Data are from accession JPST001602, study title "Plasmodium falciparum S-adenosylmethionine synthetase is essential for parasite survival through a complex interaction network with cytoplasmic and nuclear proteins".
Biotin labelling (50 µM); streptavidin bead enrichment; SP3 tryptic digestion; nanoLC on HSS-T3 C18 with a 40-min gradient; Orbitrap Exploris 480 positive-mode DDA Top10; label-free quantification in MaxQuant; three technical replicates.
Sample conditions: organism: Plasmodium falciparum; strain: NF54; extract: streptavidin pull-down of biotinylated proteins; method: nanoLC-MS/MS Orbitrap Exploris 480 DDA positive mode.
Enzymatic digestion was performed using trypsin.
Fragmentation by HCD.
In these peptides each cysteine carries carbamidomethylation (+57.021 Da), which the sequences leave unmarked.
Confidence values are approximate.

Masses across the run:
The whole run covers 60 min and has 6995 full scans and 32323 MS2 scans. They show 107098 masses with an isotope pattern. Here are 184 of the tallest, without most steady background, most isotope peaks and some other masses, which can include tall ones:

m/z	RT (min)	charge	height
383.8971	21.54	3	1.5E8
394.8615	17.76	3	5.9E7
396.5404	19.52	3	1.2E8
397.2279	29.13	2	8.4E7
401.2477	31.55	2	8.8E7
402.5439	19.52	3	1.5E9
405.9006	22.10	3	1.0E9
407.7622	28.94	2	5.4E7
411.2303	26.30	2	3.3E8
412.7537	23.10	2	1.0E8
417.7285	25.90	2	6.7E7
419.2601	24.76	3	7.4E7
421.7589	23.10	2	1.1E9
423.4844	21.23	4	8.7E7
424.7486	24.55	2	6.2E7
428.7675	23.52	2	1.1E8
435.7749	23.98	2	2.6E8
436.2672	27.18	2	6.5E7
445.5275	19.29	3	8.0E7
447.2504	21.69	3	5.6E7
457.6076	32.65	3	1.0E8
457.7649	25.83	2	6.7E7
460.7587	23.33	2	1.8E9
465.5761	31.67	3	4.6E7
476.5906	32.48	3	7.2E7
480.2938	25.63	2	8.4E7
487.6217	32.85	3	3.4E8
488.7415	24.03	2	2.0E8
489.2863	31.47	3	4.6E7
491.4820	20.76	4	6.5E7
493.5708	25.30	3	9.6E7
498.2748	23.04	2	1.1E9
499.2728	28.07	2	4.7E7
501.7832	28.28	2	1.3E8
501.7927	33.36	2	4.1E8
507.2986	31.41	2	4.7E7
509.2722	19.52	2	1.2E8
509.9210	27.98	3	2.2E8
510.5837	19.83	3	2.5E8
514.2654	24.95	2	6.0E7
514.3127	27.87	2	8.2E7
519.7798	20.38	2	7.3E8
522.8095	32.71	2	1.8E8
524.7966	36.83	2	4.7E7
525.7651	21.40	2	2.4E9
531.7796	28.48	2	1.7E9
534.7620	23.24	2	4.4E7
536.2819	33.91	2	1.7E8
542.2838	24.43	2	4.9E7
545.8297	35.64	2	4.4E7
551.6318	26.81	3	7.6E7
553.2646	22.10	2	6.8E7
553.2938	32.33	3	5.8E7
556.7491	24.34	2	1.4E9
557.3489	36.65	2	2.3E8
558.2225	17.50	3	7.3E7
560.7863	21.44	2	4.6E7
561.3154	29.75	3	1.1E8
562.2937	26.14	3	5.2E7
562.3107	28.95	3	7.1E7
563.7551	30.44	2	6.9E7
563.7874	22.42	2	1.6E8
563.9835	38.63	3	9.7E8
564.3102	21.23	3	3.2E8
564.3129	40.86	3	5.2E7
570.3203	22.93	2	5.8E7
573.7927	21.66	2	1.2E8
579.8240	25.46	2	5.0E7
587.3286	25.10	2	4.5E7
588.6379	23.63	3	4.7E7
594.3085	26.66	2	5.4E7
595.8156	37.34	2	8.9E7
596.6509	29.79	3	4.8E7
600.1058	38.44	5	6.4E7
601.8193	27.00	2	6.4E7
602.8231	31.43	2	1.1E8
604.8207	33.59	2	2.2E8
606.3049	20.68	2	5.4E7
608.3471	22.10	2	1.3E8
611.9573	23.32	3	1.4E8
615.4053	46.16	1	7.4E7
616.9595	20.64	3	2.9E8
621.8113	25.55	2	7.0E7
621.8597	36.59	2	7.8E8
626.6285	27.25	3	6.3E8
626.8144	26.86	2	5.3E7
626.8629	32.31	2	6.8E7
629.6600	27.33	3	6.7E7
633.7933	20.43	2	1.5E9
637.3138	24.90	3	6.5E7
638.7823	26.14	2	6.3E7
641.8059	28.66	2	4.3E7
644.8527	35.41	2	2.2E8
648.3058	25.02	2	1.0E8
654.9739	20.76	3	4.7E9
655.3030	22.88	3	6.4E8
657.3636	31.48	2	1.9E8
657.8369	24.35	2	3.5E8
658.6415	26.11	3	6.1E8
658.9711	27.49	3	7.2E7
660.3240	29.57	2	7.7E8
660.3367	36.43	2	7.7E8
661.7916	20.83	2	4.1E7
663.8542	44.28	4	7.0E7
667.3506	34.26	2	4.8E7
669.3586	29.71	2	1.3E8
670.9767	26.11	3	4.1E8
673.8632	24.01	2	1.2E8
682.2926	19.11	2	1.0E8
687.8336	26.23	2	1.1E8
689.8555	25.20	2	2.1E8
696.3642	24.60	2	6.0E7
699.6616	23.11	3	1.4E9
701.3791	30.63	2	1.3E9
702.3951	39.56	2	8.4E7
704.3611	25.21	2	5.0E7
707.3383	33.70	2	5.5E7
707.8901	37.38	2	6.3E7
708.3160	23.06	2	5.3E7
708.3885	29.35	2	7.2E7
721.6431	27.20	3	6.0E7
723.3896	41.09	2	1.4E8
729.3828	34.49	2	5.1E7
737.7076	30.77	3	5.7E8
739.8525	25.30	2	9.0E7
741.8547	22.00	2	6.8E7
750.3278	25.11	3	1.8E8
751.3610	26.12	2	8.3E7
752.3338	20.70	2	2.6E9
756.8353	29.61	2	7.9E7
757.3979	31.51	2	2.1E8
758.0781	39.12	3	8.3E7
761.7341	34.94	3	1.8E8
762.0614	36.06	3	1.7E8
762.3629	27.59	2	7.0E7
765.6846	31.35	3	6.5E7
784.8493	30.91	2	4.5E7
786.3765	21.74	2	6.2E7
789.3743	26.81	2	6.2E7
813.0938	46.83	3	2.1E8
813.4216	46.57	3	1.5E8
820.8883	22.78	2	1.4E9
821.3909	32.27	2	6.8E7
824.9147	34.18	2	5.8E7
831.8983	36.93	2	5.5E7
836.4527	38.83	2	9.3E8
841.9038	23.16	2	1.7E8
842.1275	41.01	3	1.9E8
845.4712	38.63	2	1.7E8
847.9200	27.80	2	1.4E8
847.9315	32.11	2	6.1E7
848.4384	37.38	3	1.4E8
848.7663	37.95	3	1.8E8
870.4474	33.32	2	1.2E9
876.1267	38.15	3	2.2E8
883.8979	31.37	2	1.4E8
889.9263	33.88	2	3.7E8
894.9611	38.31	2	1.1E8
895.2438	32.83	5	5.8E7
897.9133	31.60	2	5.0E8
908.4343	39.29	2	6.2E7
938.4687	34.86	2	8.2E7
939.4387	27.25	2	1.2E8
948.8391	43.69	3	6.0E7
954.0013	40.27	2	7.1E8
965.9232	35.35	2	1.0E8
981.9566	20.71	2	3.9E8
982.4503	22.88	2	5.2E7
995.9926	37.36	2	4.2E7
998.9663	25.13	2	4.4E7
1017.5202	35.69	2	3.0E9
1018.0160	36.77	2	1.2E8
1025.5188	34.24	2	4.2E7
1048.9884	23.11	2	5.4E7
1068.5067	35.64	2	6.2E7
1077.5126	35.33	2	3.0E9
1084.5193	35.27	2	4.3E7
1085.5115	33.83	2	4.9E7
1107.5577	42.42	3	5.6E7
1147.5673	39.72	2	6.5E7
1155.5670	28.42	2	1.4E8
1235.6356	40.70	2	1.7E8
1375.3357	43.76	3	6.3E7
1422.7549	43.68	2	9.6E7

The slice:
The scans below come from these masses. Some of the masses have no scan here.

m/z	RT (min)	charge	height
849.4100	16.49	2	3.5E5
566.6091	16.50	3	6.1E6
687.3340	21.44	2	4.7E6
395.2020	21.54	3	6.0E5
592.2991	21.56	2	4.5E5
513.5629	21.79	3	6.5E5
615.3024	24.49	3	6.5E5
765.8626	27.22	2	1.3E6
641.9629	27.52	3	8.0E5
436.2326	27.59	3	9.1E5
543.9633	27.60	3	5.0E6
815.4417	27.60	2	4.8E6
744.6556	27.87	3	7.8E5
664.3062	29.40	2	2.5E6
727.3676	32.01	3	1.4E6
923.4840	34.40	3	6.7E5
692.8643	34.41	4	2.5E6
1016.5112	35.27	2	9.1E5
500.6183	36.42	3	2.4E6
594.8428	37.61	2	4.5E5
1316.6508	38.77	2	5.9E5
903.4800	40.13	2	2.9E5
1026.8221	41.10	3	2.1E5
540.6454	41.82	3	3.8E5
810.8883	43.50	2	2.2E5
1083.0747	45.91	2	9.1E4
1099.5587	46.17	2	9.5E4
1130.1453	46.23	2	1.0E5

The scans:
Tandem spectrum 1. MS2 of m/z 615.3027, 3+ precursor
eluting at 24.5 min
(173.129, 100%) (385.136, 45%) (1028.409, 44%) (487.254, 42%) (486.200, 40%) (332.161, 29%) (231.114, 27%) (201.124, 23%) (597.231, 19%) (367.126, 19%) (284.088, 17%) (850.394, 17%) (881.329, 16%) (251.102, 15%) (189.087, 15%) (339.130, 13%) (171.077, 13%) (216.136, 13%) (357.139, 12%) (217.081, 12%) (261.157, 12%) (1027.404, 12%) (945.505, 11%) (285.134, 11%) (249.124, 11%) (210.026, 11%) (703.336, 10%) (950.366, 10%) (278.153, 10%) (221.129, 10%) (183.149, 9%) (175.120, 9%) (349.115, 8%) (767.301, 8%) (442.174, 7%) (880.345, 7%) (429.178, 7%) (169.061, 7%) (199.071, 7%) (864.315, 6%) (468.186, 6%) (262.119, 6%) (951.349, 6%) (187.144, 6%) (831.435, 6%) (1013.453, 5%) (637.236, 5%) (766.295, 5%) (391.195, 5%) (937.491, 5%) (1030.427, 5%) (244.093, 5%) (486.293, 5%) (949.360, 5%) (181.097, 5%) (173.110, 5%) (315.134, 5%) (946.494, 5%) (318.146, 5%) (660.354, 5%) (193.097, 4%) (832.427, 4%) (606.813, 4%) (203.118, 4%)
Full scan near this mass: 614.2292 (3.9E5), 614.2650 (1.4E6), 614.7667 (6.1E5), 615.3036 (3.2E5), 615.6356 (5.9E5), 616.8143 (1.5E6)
Call: SKPIYNQYFTDPENK, fairly high, 90%
Ions assigned:
* 216.136 = b2
* 261.157 = y2
* 487.254 = y4
* 703.336 = y6
* 831.435 = b7
* 850.394 = y7
* 1013.453 = y8

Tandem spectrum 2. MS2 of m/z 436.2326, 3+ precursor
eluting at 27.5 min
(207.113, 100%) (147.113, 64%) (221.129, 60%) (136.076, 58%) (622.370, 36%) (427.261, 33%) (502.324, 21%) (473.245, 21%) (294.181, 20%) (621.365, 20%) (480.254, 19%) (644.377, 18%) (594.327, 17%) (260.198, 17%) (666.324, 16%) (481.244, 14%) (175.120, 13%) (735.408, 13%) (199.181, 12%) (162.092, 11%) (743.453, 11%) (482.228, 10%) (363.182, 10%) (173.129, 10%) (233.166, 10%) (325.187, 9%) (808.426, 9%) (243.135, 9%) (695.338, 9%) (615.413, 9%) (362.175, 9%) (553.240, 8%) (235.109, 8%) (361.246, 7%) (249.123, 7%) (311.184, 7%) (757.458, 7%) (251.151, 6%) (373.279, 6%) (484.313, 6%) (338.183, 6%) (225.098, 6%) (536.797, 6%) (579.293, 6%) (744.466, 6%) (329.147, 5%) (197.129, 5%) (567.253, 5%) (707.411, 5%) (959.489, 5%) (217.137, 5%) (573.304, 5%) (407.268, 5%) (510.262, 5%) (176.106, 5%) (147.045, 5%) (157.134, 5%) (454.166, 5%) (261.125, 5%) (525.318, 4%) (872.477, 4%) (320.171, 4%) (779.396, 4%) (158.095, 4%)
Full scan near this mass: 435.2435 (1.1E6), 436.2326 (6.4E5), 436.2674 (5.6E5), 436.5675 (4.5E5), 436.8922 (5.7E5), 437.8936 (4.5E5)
Call: SFISHNDVIFK, high, 99%
Ions assigned:
* 147.113 = y1
* 207.113 = a2
* 235.109 = b2
* 294.181 = y2
* 311.184 = y5²⁺
* 320.171 = int(ISH-H2O)
* 329.147 = int(NDV)
* 338.183 = int(ISH)
* 407.268 = y3
* 480.254 = y8²⁺
* 536.797 = y9²⁺
* 621.365 = y5
* 735.408 = y6
* 872.477 = y7
* 959.489 = y8

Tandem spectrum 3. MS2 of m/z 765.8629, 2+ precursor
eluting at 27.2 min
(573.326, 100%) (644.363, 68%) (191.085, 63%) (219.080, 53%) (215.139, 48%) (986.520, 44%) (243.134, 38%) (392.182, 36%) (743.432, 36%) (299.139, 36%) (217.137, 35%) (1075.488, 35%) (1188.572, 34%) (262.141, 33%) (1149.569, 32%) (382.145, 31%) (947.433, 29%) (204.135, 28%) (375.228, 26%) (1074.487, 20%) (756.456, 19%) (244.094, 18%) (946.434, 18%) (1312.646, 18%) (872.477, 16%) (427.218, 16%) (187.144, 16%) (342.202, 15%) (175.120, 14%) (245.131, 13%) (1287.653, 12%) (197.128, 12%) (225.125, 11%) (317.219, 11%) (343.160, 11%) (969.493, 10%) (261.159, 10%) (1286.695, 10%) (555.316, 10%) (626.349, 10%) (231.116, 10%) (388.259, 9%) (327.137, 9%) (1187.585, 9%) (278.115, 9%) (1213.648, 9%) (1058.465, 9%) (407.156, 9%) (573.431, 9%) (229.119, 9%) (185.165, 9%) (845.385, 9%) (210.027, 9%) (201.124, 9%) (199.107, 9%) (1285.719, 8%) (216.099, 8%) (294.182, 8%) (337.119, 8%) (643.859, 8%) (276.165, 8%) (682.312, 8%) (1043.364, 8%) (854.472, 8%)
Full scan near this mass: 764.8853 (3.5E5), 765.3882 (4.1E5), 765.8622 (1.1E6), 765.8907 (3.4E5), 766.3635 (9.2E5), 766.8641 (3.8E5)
Call: SMYYNEVAPTLDK, high, 99%
Ions assigned:
* 187.144 = int(TL-CO)
* 191.085 = a2
* 197.128 = int(TL-H2O)
* 199.107 = int(PT)
* 201.124 = int(EV-CO)
* 215.139 = int(TL)
* 216.099 = int(NE-CO)
* 219.080 = b2
* 229.119 = int(EV)
* 244.094 = int(NE)
* 262.141 = y2
* 278.115 = int(YN)
* 299.139 = int(YY-CO)
* 327.137 = int(YY)
* 343.160 = int(NEV)
* 375.228 = y3
* 382.145 = b3
* 407.156 = int(YNE)
* 427.218 = int(PTLD)
* 555.316 = y5-H2O
* 573.326 = y5
* 626.349 = y6-H2O
* 644.363 = y6
* 743.432 = y7
* 854.472 = y8-H2O
* 872.477 = y8
* 969.493 = y9-NH3
* 986.520 = y9
* 1312.646 = y11

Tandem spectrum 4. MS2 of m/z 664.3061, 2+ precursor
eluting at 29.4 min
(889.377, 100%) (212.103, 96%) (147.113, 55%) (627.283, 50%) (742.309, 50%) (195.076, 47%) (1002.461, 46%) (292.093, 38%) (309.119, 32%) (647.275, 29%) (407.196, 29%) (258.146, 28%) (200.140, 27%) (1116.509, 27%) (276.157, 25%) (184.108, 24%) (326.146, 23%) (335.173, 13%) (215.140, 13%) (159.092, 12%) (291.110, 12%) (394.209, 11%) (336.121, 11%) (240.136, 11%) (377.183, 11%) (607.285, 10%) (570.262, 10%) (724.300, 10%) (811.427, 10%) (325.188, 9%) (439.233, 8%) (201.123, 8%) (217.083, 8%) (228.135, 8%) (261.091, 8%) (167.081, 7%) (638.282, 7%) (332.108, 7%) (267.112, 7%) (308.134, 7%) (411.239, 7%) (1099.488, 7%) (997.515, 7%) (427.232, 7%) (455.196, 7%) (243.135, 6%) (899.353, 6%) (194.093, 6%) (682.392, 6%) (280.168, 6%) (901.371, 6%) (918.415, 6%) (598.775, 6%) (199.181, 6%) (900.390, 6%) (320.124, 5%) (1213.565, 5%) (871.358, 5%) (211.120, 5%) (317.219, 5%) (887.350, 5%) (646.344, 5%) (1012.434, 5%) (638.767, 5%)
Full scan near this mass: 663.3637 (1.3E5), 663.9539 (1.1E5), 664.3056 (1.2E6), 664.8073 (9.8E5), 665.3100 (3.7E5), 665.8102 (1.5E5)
Call: NPNIFDGYMEK, high, 99%
Ions assigned:
* 147.113 = y1
* 184.108 = a2
* 194.093 = b2-H2O
* 195.076 = b2-NH3
* 200.140 = int(NI-CO)
* 212.103 = b2
* 228.135 = int(NI)
* 258.146 = y2-H2O
* 261.091 = int(ME)
* 276.157 = y2
* 308.134 = b3-H2O
* 309.119 = b3-NH3
* 320.124 = int(FDG)
* 325.188 = int(PNI)
* 326.146 = b3
* 336.121 = int(DGY)
* 407.196 = y3
* 411.239 = a4
* 439.233 = b4
* 570.262 = y4
* 598.775 = y10-NH3²⁺
* 607.285 = y10²⁺
* 627.283 = y5
* 724.300 = y6-H2O
* 742.309 = y6
* 871.358 = y7-H2O
* 889.377 = y7
* 1002.461 = y8
* 1099.488 = y9-NH3
* 1116.509 = y9
* 1213.565 = y10

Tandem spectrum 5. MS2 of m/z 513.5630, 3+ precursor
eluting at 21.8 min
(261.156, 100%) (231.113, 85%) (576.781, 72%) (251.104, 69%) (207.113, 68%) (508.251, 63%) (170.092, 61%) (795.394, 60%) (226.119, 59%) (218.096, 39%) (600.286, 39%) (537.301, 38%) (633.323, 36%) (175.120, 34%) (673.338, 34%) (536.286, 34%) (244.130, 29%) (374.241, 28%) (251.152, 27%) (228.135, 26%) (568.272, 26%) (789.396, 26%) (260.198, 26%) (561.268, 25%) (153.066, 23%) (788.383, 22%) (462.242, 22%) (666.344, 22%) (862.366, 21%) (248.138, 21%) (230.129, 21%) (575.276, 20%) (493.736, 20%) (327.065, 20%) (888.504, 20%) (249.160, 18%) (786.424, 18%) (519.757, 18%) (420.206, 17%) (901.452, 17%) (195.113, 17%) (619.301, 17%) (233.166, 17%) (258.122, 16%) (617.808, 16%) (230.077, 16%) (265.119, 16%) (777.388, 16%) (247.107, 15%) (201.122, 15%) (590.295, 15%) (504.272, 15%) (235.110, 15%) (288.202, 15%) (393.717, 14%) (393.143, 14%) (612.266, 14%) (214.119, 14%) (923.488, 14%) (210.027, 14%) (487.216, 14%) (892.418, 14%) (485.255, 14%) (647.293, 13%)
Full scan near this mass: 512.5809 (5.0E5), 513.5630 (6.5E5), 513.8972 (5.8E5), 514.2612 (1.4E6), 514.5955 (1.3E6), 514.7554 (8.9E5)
Call: NMDYNDIHNFQK, fairly high, 90%
Ions assigned:
* 218.096 = a2
* 393.717 = y6²⁺
* 508.251 = y8²⁺
* 536.286 = y4
* 647.293 = y10²⁺
* 673.338 = y5
* 786.424 = y6
* 901.452 = y7

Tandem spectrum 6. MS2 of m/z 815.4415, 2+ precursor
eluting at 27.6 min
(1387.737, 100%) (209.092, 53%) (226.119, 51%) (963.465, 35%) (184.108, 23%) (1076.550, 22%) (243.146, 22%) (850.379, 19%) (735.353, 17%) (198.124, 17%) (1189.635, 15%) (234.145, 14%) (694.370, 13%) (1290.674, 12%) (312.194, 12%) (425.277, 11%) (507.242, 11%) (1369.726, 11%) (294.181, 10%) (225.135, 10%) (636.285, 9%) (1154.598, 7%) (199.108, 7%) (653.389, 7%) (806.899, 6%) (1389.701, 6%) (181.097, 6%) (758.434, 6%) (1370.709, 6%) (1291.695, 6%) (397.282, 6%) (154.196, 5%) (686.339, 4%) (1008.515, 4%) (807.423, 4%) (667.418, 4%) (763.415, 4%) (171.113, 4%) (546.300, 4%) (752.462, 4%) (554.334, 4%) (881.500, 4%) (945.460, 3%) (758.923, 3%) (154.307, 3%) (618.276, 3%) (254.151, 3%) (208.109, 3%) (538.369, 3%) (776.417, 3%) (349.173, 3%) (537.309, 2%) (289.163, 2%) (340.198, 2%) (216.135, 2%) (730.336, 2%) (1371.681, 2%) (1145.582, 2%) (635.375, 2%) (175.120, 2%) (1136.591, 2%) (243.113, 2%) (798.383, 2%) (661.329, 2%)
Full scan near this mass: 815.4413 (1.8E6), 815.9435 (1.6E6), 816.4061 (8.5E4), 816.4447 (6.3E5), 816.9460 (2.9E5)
Call: NKPTLILDVEGTDSK, high, 99%
Ions assigned:
* 171.113 = int(PT-CO)
* 181.097 = int(PT-H2O)
* 199.108 = int(PT)
* 216.135 = y2-H2O
* 225.135 = b2-H2O
* 226.119 = b2-NH3
* 234.145 = y2
* 243.146 = b2
* 294.181 = int(PTL-H2O)
* 312.194 = int(PTL)
* 340.198 = b3
* 349.173 = y3
* 425.277 = int(PTLI)
* 507.242 = y5
* 537.309 = b5-NH3
* 554.334 = b5
* 618.276 = y6-H2O
* 636.285 = y6
* 653.389 = int(PTLILD)
* 667.418 = b6
* 694.370 = y13²⁺
* 735.353 = y7
* 850.379 = y8
* 945.460 = y9-H2O
* 963.465 = y9
* 1076.550 = y10
* 1189.635 = y11
* 1290.674 = y12
* 1369.726 = y13-H2O
* 1370.709 = y13-NH3
* 1387.737 = y13

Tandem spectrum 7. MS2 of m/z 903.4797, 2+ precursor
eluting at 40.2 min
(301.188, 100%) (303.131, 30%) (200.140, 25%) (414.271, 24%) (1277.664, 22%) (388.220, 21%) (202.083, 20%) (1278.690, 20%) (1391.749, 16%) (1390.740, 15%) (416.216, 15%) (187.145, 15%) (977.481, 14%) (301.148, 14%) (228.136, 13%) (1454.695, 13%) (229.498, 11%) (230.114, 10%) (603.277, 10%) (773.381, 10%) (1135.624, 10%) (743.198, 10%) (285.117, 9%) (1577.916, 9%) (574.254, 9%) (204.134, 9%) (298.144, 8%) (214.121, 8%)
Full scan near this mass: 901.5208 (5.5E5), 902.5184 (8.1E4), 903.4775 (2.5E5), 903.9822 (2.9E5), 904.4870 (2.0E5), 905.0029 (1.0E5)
Call: TSNIINFESLCIIPGK, fairly high, 90%
Ions assigned:
* 200.140 = int(NI-CO)
* 202.083 = int(SN)
* 204.134 = y2
* 228.136 = int(NI)
* 285.117 = b3-H2O
* 301.188 = y3
* 303.131 = b3
* 388.220 = a4
* 414.271 = y4
* 416.216 = b4
* 773.381 = b7-NH3
* 1277.664 = y11
* 1390.740 = y12
* 1391.749 = y12 13C

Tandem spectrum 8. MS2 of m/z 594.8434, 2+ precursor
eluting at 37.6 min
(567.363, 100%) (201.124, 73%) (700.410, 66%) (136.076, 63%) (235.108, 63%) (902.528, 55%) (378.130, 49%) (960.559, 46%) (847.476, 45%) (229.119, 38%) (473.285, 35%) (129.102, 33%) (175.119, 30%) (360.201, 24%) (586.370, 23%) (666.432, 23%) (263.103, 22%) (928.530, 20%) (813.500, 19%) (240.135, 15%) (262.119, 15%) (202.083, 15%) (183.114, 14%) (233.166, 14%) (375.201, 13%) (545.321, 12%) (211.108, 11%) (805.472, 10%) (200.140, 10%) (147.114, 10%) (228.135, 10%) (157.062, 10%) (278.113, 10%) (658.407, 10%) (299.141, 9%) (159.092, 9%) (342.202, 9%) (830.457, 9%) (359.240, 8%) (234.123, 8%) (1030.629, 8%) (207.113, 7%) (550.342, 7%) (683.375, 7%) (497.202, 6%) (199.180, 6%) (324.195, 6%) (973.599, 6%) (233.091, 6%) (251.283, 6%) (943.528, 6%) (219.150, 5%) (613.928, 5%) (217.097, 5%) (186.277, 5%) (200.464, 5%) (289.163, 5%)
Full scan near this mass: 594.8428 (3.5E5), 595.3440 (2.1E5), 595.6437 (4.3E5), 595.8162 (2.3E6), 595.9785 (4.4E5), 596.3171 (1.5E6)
Call: EVLFNLLANR, high, 99%
Ions assigned:
* 175.119 = y1
* 201.124 = a2
* 211.108 = b2-H2O
* 229.119 = b2
* 289.163 = y2
* 324.195 = b3-H2O
* 342.202 = b3
* 360.201 = y3
* 375.201 = int(LFN)
* 473.285 = y4
* 586.370 = y5
* 683.375 = y6-NH3
* 700.410 = y6
* 830.457 = y7-NH3
* 847.476 = y7
* 943.528 = y8-NH3
* 960.559 = y8
Probably co-isolated: DFDFVPPVVR [z=2] - b2 263.103, b3 378.130, y5 567.363, y6 666.432, y7 813.500, y8 928.530

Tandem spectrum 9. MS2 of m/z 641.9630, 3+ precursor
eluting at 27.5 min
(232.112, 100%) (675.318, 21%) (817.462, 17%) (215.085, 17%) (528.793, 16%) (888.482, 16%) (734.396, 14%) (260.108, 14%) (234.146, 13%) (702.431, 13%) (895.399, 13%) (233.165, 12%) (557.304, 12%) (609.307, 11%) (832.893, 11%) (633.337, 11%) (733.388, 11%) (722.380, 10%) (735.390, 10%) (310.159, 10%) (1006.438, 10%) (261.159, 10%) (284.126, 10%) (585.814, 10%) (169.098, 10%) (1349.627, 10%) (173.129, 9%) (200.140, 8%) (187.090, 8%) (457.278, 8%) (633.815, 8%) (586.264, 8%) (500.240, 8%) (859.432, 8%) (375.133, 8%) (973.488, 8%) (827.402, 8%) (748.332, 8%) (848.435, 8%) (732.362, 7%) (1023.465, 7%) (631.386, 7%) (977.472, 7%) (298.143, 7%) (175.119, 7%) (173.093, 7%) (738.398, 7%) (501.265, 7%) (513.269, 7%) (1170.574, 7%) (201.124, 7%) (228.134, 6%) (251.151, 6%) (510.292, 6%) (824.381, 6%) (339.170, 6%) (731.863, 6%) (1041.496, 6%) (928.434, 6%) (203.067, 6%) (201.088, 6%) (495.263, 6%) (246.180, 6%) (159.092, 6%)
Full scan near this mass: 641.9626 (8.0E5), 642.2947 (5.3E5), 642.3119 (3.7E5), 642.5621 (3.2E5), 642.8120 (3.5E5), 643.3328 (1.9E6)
Call: CVDSLGGDFNHINNFSK, high, 99%
Ions assigned:
* 228.134 = int(LGG)
* 232.112 = a2
* 234.146 = y2
* 260.108 = b2
* 375.133 = b3
* 495.263 = y4
* 609.307 = y5
* 675.318 = y12²⁺
* 722.380 = y6
* 731.863 = y13²⁺
* 732.362 = y13²⁺ 13C
* 824.381 = y15-NH3²⁺
* 832.893 = y15²⁺
* 859.432 = y7
* 973.488 = y8
* 1349.627 = y12

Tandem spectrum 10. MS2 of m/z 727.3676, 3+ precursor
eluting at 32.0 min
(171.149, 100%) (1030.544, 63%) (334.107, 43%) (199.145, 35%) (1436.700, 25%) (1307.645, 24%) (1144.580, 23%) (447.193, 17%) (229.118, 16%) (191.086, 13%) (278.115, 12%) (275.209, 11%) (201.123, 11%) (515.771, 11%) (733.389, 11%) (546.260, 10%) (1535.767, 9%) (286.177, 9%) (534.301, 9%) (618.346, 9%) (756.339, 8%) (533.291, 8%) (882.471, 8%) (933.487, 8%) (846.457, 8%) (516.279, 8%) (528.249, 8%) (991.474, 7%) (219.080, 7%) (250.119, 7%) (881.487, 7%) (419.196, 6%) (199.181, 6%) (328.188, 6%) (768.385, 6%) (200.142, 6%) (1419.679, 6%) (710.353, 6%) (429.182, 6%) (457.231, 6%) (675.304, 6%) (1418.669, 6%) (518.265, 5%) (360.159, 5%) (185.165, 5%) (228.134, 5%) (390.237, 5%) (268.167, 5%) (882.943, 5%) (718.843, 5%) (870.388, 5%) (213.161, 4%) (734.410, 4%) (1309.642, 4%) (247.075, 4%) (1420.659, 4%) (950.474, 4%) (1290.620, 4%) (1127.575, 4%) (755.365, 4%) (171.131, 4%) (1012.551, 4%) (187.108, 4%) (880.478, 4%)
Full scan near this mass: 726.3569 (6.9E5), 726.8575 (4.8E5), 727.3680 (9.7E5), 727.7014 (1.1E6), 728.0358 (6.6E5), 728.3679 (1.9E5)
Call: VVSMDLVEYNPSLDEVDKK, high, 99%
Ions assigned:
* 171.149 = a2
* 185.165 = int(LV-CO)
* 187.108 = y3-NH3²⁺
* 191.086 = int(SM-CO)
* 199.145 = b2
* 201.123 = int(SL)
* 213.161 = int(LV)
* 219.080 = int(SM)
* 229.118 = int(DL)
* 247.075 = int(MD)
* 250.119 = int(YN-CO)
* 268.167 = b3-H2O
* 275.209 = y2
* 278.115 = int(YN)
* 286.177 = b3
* 328.188 = int(DLV)
* 334.107 = int(SMD)
* 360.159 = int(MDL)
* 390.237 = y3
* 447.193 = int(SMDL)
* 457.231 = int(DLVE)
* 515.771 = y9²⁺
* 618.346 = y5
* 718.843 = y12²⁺
* 768.385 = y13²⁺
* 846.457 = y7
* 933.487 = y8
* 991.474 = y17²⁺
* 1012.551 = y9-H2O
* 1030.544 = y9
* 1127.575 = y10-NH3
* 1144.580 = y10
* 1290.620 = y11-NH3
* 1307.645 = y11
* 1418.669 = y12-H2O
* 1419.679 = y12-NH3
* 1436.700 = y12
* 1535.767 = y13

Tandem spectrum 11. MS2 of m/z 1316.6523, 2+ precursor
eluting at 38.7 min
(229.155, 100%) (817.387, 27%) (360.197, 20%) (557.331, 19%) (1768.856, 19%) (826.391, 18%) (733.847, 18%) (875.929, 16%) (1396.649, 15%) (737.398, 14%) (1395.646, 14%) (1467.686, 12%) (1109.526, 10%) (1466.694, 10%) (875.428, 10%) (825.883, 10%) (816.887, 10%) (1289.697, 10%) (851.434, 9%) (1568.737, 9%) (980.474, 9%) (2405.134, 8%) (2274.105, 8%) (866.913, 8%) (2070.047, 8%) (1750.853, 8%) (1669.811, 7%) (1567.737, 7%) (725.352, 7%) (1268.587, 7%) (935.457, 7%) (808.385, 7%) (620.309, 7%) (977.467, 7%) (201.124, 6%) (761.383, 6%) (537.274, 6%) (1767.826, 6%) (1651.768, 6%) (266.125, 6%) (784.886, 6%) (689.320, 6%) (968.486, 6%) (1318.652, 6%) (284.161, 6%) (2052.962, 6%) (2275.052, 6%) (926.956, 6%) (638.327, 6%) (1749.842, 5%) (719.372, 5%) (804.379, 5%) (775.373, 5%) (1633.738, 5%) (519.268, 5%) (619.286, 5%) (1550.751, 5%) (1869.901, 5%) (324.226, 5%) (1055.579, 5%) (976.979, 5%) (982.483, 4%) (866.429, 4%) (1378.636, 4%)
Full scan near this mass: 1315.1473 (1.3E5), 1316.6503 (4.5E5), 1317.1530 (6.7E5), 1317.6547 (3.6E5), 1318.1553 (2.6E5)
Call: HQGTITVNEEGTQATTVTTVGFMPL, high, 99%
Ions assigned:
* 201.124 = int(TV)
* 229.155 = y2
* 266.125 = b2
* 360.197 = y3
* 519.268 = b5-H2O
* 537.274 = b5
* 620.309 = b6-H2O
* 638.327 = b6
* 689.320 = b13-H2O²⁺
* 719.372 = b7-H2O
* 733.847 = b14²⁺
* 737.398 = b7
* 775.373 = b15-H2O²⁺
* 825.883 = b16-H2O²⁺
* 826.391 = b16-NH3²⁺
* 851.434 = b8
* 875.428 = b17-H2O²⁺
* 875.929 = b17-NH3²⁺
* 976.979 = b19-NH3²⁺
* 980.474 = b9
* 1109.526 = b10
* 1378.636 = b13-NH3
* 1395.646 = b13
* 1396.649 = b13 13C
* 1466.694 = b14
* 1467.686 = b14 13C
* 1567.737 = b15
* 1568.737 = b15 13C
* 1651.768 = b16-NH3
* 1749.842 = b17-H2O
* 1750.853 = b17-NH3
* 1767.826 = b17

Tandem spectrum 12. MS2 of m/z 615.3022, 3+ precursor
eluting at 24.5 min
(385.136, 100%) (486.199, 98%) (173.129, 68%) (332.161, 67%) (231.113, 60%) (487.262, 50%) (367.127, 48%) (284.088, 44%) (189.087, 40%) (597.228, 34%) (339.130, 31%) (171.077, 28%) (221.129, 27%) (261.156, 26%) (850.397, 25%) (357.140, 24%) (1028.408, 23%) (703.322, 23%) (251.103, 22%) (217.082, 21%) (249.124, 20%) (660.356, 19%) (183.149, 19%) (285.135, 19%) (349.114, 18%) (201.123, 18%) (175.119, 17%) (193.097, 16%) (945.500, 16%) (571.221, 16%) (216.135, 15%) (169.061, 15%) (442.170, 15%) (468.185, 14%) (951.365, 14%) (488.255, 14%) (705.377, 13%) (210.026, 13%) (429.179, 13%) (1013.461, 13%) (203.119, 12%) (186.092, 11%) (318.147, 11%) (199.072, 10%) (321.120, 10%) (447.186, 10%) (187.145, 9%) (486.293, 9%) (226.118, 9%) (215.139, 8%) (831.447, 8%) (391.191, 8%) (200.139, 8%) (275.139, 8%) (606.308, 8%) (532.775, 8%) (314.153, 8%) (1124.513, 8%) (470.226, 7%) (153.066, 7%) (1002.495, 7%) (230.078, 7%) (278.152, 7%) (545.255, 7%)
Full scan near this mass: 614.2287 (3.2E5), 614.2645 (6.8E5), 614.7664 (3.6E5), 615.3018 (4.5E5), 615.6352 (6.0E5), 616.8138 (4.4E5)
The same precursor as scan 1 and at about the same time. Recurring here: that scan's b2, y2, y6, y7 and y8.
Call: SKPIYNQYFTDPENK, fairly high, 90%
Ions assigned:
* 216.135 = b2
* 261.156 = y2
* 470.226 = y4-NH3
* 703.322 = y6
* 850.397 = y7
* 1013.461 = y8

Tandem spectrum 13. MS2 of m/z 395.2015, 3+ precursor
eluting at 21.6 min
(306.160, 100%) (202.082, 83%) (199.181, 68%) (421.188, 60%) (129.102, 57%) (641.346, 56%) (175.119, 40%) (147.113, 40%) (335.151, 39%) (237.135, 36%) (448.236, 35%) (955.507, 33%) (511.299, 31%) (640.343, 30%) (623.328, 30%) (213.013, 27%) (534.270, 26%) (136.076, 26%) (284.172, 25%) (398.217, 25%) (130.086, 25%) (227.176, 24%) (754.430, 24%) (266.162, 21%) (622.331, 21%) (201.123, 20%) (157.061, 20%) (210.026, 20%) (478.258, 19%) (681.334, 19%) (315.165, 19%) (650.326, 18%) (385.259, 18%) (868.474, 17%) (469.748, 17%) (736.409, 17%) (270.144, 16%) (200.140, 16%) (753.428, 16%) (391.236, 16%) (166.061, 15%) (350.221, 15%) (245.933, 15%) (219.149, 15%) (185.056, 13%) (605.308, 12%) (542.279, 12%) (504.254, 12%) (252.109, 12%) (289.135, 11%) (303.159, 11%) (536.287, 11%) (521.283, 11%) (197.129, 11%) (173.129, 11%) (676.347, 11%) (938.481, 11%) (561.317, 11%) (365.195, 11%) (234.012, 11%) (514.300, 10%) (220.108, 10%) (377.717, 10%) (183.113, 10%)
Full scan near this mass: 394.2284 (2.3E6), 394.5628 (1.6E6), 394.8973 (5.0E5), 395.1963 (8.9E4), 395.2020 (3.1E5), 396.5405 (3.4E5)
Call: VHINGEIDMR, high, 99%
Ions assigned:
* 175.119 = y1
* 237.135 = b2
* 289.135 = y2-NH3
* 306.160 = y2
* 350.221 = b3
* 365.195 = int(HIN)
* 421.188 = y3
* 504.254 = b5-NH3
* 521.283 = b5
* 534.270 = y4
* 622.331 = a6
* 650.326 = b6
Probably co-isolated: IISNIELNHK [z=3] - y1 147.113, b2 227.176, y2 284.172, y3 398.217, y4 511.299, y5 640.343, y6 753.428

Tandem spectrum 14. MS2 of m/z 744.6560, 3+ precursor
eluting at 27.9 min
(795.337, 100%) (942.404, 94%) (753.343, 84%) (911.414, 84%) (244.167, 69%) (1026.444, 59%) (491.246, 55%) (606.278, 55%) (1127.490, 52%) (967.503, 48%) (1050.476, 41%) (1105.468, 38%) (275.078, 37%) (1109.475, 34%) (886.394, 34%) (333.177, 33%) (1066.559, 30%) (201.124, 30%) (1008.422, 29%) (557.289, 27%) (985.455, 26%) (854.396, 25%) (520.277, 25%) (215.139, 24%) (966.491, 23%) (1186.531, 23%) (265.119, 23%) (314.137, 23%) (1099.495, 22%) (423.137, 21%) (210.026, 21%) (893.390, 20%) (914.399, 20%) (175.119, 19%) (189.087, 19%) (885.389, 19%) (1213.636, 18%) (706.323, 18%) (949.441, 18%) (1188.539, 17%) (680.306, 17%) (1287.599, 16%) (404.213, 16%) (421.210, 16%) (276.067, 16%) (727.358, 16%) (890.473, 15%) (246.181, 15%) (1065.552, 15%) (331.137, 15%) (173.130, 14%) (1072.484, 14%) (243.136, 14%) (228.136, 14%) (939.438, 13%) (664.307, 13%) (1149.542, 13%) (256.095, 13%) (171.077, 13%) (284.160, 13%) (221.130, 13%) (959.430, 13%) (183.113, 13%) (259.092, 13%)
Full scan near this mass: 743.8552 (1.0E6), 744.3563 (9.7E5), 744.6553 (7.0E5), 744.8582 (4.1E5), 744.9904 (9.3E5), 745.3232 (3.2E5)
Call: KYEVCDFYTDGTFDSAGEK, high, 99%
Ions assigned:
* 265.119 = int(YT)
* 276.067 = int(CD)
* 333.177 = y3
* 404.213 = y4
* 421.210 = b3
* 423.137 = int(CDF)
* 491.246 = y5
* 520.277 = b4
* 606.278 = y6
* 680.306 = b5
* 753.343 = y7
* 795.337 = b6
* 854.396 = y8
* 893.390 = y9-H2O
* 911.414 = y9
* 942.404 = b7
* 1008.422 = y10-H2O
* 1026.444 = y10
* 1105.468 = b8
* 1109.475 = y11-H2O
* 1127.490 = y11

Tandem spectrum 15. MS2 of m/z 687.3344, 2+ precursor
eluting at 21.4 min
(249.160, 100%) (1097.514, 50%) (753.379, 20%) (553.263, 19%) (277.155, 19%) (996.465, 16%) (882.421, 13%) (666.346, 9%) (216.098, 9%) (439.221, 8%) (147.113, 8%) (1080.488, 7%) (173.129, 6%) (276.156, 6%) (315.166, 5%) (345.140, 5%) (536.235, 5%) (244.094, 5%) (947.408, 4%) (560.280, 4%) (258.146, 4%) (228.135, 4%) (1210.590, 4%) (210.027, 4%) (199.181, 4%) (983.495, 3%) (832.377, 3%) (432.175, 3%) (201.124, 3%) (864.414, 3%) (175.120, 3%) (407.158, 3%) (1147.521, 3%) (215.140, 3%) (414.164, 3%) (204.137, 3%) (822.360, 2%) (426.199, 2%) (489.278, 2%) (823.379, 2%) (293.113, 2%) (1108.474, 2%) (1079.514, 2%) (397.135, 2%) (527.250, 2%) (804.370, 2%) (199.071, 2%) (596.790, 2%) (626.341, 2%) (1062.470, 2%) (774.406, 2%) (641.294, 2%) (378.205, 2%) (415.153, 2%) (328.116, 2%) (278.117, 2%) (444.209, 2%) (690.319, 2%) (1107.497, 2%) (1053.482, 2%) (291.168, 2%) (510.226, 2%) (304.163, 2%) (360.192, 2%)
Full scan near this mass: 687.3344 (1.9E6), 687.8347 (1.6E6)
Call: YITNESINYEK, high, 99%
Ions assigned:
* 147.113 = y1
* 173.129 = int(SI-CO)
* 201.124 = int(SI)
* 215.140 = int(IT)
* 216.098 = int(TN)
* 228.135 = int(IN)
* 244.094 = int(NE)
* 249.160 = a2
* 258.146 = y2-H2O
* 276.156 = y2
* 277.155 = b2
* 293.113 = int(YE)
* 315.166 = int(SIN)
* 345.140 = int(TNE)
* 360.192 = b3-H2O
* 378.205 = b3
* 407.158 = int(NYE)
* 432.175 = int(TNES)
* 439.221 = y3
* 444.209 = int(NESI)
* 536.235 = y4-NH3
* 553.263 = y4
* 666.346 = y5
* 753.379 = y6
* 864.414 = y7-H2O
* 882.421 = y7
* 996.465 = y8
* 1097.514 = y9
* 1210.590 = y10

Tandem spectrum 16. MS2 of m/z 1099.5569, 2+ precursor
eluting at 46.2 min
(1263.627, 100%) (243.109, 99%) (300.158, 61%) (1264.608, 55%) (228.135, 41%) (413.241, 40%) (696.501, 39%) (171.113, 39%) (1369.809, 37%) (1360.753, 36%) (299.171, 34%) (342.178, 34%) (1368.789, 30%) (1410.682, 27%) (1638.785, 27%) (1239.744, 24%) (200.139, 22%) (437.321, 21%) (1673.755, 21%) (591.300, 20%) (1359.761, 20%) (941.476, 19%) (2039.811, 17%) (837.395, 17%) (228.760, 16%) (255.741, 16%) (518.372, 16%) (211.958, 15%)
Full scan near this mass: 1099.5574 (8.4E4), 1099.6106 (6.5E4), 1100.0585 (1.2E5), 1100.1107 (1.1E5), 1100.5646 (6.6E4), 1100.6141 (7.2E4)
Call: GIELIDFFPSNNFIVEDTK, fairly high, 90%
Ions assigned:
* 171.113 = b2
* 300.158 = b3
* 413.241 = b4
* 591.300 = y5
* 941.476 = y16-NH3²⁺
* 1263.627 = y11

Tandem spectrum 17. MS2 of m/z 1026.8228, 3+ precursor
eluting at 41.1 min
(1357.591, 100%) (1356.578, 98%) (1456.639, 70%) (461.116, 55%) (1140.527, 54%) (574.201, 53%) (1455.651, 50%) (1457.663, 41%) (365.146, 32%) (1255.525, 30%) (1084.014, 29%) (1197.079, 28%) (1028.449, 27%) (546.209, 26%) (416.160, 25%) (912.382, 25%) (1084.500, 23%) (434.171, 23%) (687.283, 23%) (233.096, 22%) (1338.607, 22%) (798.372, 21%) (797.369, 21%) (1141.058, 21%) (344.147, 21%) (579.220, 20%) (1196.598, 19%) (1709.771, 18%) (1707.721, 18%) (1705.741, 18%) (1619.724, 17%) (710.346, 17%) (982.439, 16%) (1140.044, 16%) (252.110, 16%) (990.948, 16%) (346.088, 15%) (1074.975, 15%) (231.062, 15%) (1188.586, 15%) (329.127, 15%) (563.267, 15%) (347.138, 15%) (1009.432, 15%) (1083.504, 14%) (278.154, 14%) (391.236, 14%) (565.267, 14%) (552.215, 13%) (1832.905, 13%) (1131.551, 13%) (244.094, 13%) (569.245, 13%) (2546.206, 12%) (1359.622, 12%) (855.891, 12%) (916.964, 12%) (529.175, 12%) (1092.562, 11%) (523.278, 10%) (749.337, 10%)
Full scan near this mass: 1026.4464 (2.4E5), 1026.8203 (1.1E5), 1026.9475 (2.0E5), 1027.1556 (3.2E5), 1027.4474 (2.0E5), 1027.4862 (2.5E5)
Call: DDDDLIILSVNGVDVHNNSCLSEYLMK, fairly high, 90%
Ions assigned:
* 231.062 = b2
* 278.154 = y2
* 344.147 = int(DDL)
* 346.088 = b3
* 391.236 = y3
* 461.116 = b4
* 546.209 = a5
* 574.201 = b5
* 687.283 = b6
* 1083.504 = y19²⁺
* 1084.014 = y19²⁺ 13C
* 1140.044 = y20²⁺
* 1196.598 = y21²⁺
* 1457.663 = b26-H2O²⁺
* 1709.771 = y14

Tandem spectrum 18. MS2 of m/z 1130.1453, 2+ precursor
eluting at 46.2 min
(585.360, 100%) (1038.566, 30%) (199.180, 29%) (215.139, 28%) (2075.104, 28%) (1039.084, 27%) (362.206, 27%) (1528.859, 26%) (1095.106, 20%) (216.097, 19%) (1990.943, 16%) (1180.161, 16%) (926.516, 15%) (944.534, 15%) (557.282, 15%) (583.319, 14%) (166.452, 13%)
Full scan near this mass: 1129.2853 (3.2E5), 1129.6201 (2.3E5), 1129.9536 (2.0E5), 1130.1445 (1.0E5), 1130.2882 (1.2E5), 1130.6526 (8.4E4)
Call: TLFIGSIFINNINQVPVIEK, low, 60%; else something else, low, 40%
Ions assigned:
* 215.139 = b2
* 362.206 = b3
* 585.360 = y5
* 926.516 = y8

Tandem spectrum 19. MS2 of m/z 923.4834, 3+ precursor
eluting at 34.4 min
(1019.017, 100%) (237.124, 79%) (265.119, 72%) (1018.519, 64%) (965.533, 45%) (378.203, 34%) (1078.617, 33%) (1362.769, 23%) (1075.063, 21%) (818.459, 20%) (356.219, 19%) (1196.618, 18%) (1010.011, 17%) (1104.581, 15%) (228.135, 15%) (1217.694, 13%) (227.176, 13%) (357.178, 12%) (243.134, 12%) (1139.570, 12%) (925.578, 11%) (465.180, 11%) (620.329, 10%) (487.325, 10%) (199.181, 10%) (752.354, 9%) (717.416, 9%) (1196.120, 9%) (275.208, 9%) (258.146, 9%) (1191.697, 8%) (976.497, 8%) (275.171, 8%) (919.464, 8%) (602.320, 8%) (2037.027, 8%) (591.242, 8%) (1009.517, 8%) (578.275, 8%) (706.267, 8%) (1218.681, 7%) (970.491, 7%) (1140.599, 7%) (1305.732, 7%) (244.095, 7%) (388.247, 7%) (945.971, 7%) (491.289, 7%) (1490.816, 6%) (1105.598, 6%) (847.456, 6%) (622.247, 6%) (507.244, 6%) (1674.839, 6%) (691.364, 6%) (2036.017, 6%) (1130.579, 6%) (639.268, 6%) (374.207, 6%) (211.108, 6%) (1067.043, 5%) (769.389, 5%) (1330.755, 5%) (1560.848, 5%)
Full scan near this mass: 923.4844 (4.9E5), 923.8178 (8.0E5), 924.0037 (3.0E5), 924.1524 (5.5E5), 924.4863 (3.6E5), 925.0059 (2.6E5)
Call: TYILELPTYNDDIIKENETDLKK, high, 99%
Ions assigned:
* 199.181 = int(IL-CO)
* 227.176 = int(IL)
* 237.124 = a2
* 243.134 = int(LE)
* 244.095 = int(EN)
* 258.146 = int(KE)
* 265.119 = b2
* 275.208 = y2
* 356.219 = int(ILE)
* 378.203 = b3
* 491.289 = b4
* 591.242 = int(PTYND)
* 602.320 = b5-H2O
* 620.329 = b5
* 706.267 = int(PTYNDD)
* 847.456 = y7
* 919.464 = y15²⁺
* 976.497 = y8
* 1009.517 = b17-H2O²⁺
* 1010.011 = b17-NH3²⁺
* 1018.519 = b17²⁺
* 1019.017 = b17²⁺ 13C
* 1075.063 = y18²⁺
* 1104.581 = y9
* 1130.579 = y19-H2O²⁺
* 1139.570 = y19²⁺
* 1196.120 = y20²⁺
* 1196.618 = y20²⁺ 13C
* 1217.694 = y10
* 1330.755 = y11
* 1674.839 = y14
* 2036.017 = b17
* 2037.027 = b17 13C

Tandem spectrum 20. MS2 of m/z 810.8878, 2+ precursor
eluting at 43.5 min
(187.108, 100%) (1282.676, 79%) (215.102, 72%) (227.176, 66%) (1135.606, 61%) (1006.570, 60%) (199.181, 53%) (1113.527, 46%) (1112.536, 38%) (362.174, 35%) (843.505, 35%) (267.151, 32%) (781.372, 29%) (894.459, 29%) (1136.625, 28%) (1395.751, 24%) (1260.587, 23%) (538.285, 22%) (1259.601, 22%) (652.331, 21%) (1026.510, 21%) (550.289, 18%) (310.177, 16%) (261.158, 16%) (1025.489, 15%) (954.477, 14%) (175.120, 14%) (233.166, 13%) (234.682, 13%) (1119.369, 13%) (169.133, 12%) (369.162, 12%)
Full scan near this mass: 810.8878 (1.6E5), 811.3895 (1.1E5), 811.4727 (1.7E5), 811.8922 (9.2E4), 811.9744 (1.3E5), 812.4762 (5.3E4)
Call: DVFFSMLENDIYK, high, 99%
Ions assigned:
* 187.108 = a2
* 215.102 = b2
* 310.177 = y2
* 362.174 = b3
* 538.285 = y4
* 652.331 = y5
* 781.372 = y6
* 894.459 = y7
* 1025.489 = y8
* 1112.536 = y9
* 1259.601 = y10
Probably co-isolated: LLIFEYTNNLIIR [z=2] - y1 175.120, b2 227.176, y7 843.505, y8 1006.570, y9 1135.606, y10 1282.676

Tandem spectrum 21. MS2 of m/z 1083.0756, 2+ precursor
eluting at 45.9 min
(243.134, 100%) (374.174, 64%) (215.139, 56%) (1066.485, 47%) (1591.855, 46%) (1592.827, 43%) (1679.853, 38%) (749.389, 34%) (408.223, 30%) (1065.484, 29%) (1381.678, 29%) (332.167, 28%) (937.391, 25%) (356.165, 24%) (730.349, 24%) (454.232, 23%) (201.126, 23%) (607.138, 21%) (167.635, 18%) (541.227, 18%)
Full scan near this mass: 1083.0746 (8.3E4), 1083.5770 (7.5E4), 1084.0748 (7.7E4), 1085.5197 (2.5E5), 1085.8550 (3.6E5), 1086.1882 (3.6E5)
Call: EIMISPLNELYINNIFNK, fairly high, 90%
Ions assigned:
* 201.126 = int(IS)
* 215.139 = a2
* 243.134 = b2
* 332.167 = int(MIS)
* 356.165 = b3-H2O
* 374.174 = b3
* 408.223 = y3
* 454.232 = int(PLNE)
* 749.389 = y6
* 1591.855 = y13

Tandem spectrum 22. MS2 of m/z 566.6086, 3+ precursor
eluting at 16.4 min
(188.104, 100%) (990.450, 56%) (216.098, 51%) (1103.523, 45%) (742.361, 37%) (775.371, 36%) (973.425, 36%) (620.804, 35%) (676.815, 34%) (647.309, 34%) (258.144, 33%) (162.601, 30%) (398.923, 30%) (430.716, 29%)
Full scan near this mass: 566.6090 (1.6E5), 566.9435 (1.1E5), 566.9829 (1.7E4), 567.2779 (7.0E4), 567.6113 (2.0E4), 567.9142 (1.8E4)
Call: NTIEHLTNQQNEEK, fairly high, 90%
Ions assigned:
* 188.104 = a2
* 216.098 = b2
* 258.144 = y2-H2O
* 620.804 = y10²⁺
* 647.309 = y5
* 676.815 = y11-NH3²⁺
* 775.371 = y6
* 973.425 = y8-NH3
* 990.450 = y8
* 1103.523 = y9

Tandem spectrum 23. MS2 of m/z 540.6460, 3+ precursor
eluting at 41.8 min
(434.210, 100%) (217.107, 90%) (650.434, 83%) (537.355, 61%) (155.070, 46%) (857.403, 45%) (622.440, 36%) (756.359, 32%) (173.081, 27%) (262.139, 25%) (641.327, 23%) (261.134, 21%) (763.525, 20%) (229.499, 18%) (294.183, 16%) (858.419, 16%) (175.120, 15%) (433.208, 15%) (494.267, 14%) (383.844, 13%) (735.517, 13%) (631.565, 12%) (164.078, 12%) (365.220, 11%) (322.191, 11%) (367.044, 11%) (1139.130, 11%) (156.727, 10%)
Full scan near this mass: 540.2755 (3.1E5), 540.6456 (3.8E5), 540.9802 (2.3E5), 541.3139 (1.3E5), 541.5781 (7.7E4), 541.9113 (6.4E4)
Call: RPLIGLLTDFEAFK, high, 99%
Ions assigned:
* 175.120 = b3-H2O²⁺
* 294.183 = y2
* 365.220 = y3
* 494.267 = y4
* 537.355 = b5
* 622.440 = a6
* 641.327 = y5
* 650.434 = b6
* 756.359 = y6
* 763.525 = b7
* 857.403 = y7

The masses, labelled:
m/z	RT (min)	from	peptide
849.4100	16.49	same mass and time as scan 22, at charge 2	NTIEHLTNQQNEEK
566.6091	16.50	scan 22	NTIEHLTNQQNEEK
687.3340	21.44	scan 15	YITNESINYEK
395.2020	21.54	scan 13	VHINGEIDMR
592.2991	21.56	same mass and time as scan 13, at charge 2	VHINGEIDMR
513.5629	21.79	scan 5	NMDYNDIHNFQK
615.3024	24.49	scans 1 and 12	SKPIYNQYFTDPENK
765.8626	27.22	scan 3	SMYYNEVAPTLDK
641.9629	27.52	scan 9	CVDSLGGDFNHINNFSK
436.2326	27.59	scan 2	SFISHNDVIFK
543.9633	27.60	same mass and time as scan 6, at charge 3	NKPTLILDVEGTDSK
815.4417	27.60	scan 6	NKPTLILDVEGTDSK
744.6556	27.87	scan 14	KYEVCDFYTDGTFDSAGEK
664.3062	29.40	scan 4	NPNIFDGYMEK
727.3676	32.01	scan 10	VVSMDLVEYNPSLDEVDKK
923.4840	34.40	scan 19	TYILELPTYNDDIIKENETDLKK
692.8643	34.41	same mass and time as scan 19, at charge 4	TYILELPTYNDDIIKENETDLKK
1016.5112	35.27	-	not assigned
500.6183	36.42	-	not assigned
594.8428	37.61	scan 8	EVLFNLLANR
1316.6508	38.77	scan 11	HQGTITVNEEGTQATTVTTVGFMPL
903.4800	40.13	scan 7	TSNIINFESLCIIPGK
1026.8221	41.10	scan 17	DDDDLIILSVNGVDVHNNSCLSEYLMK
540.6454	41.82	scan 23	RPLIGLLTDFEAFK
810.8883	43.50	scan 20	DVFFSMLENDIYK
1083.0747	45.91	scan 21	EIMISPLNELYINNIFNK
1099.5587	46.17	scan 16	GIELIDFFPSNNFIVEDTK
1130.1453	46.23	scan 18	TLFIGSIFINNINQVPVIEK (uncertain)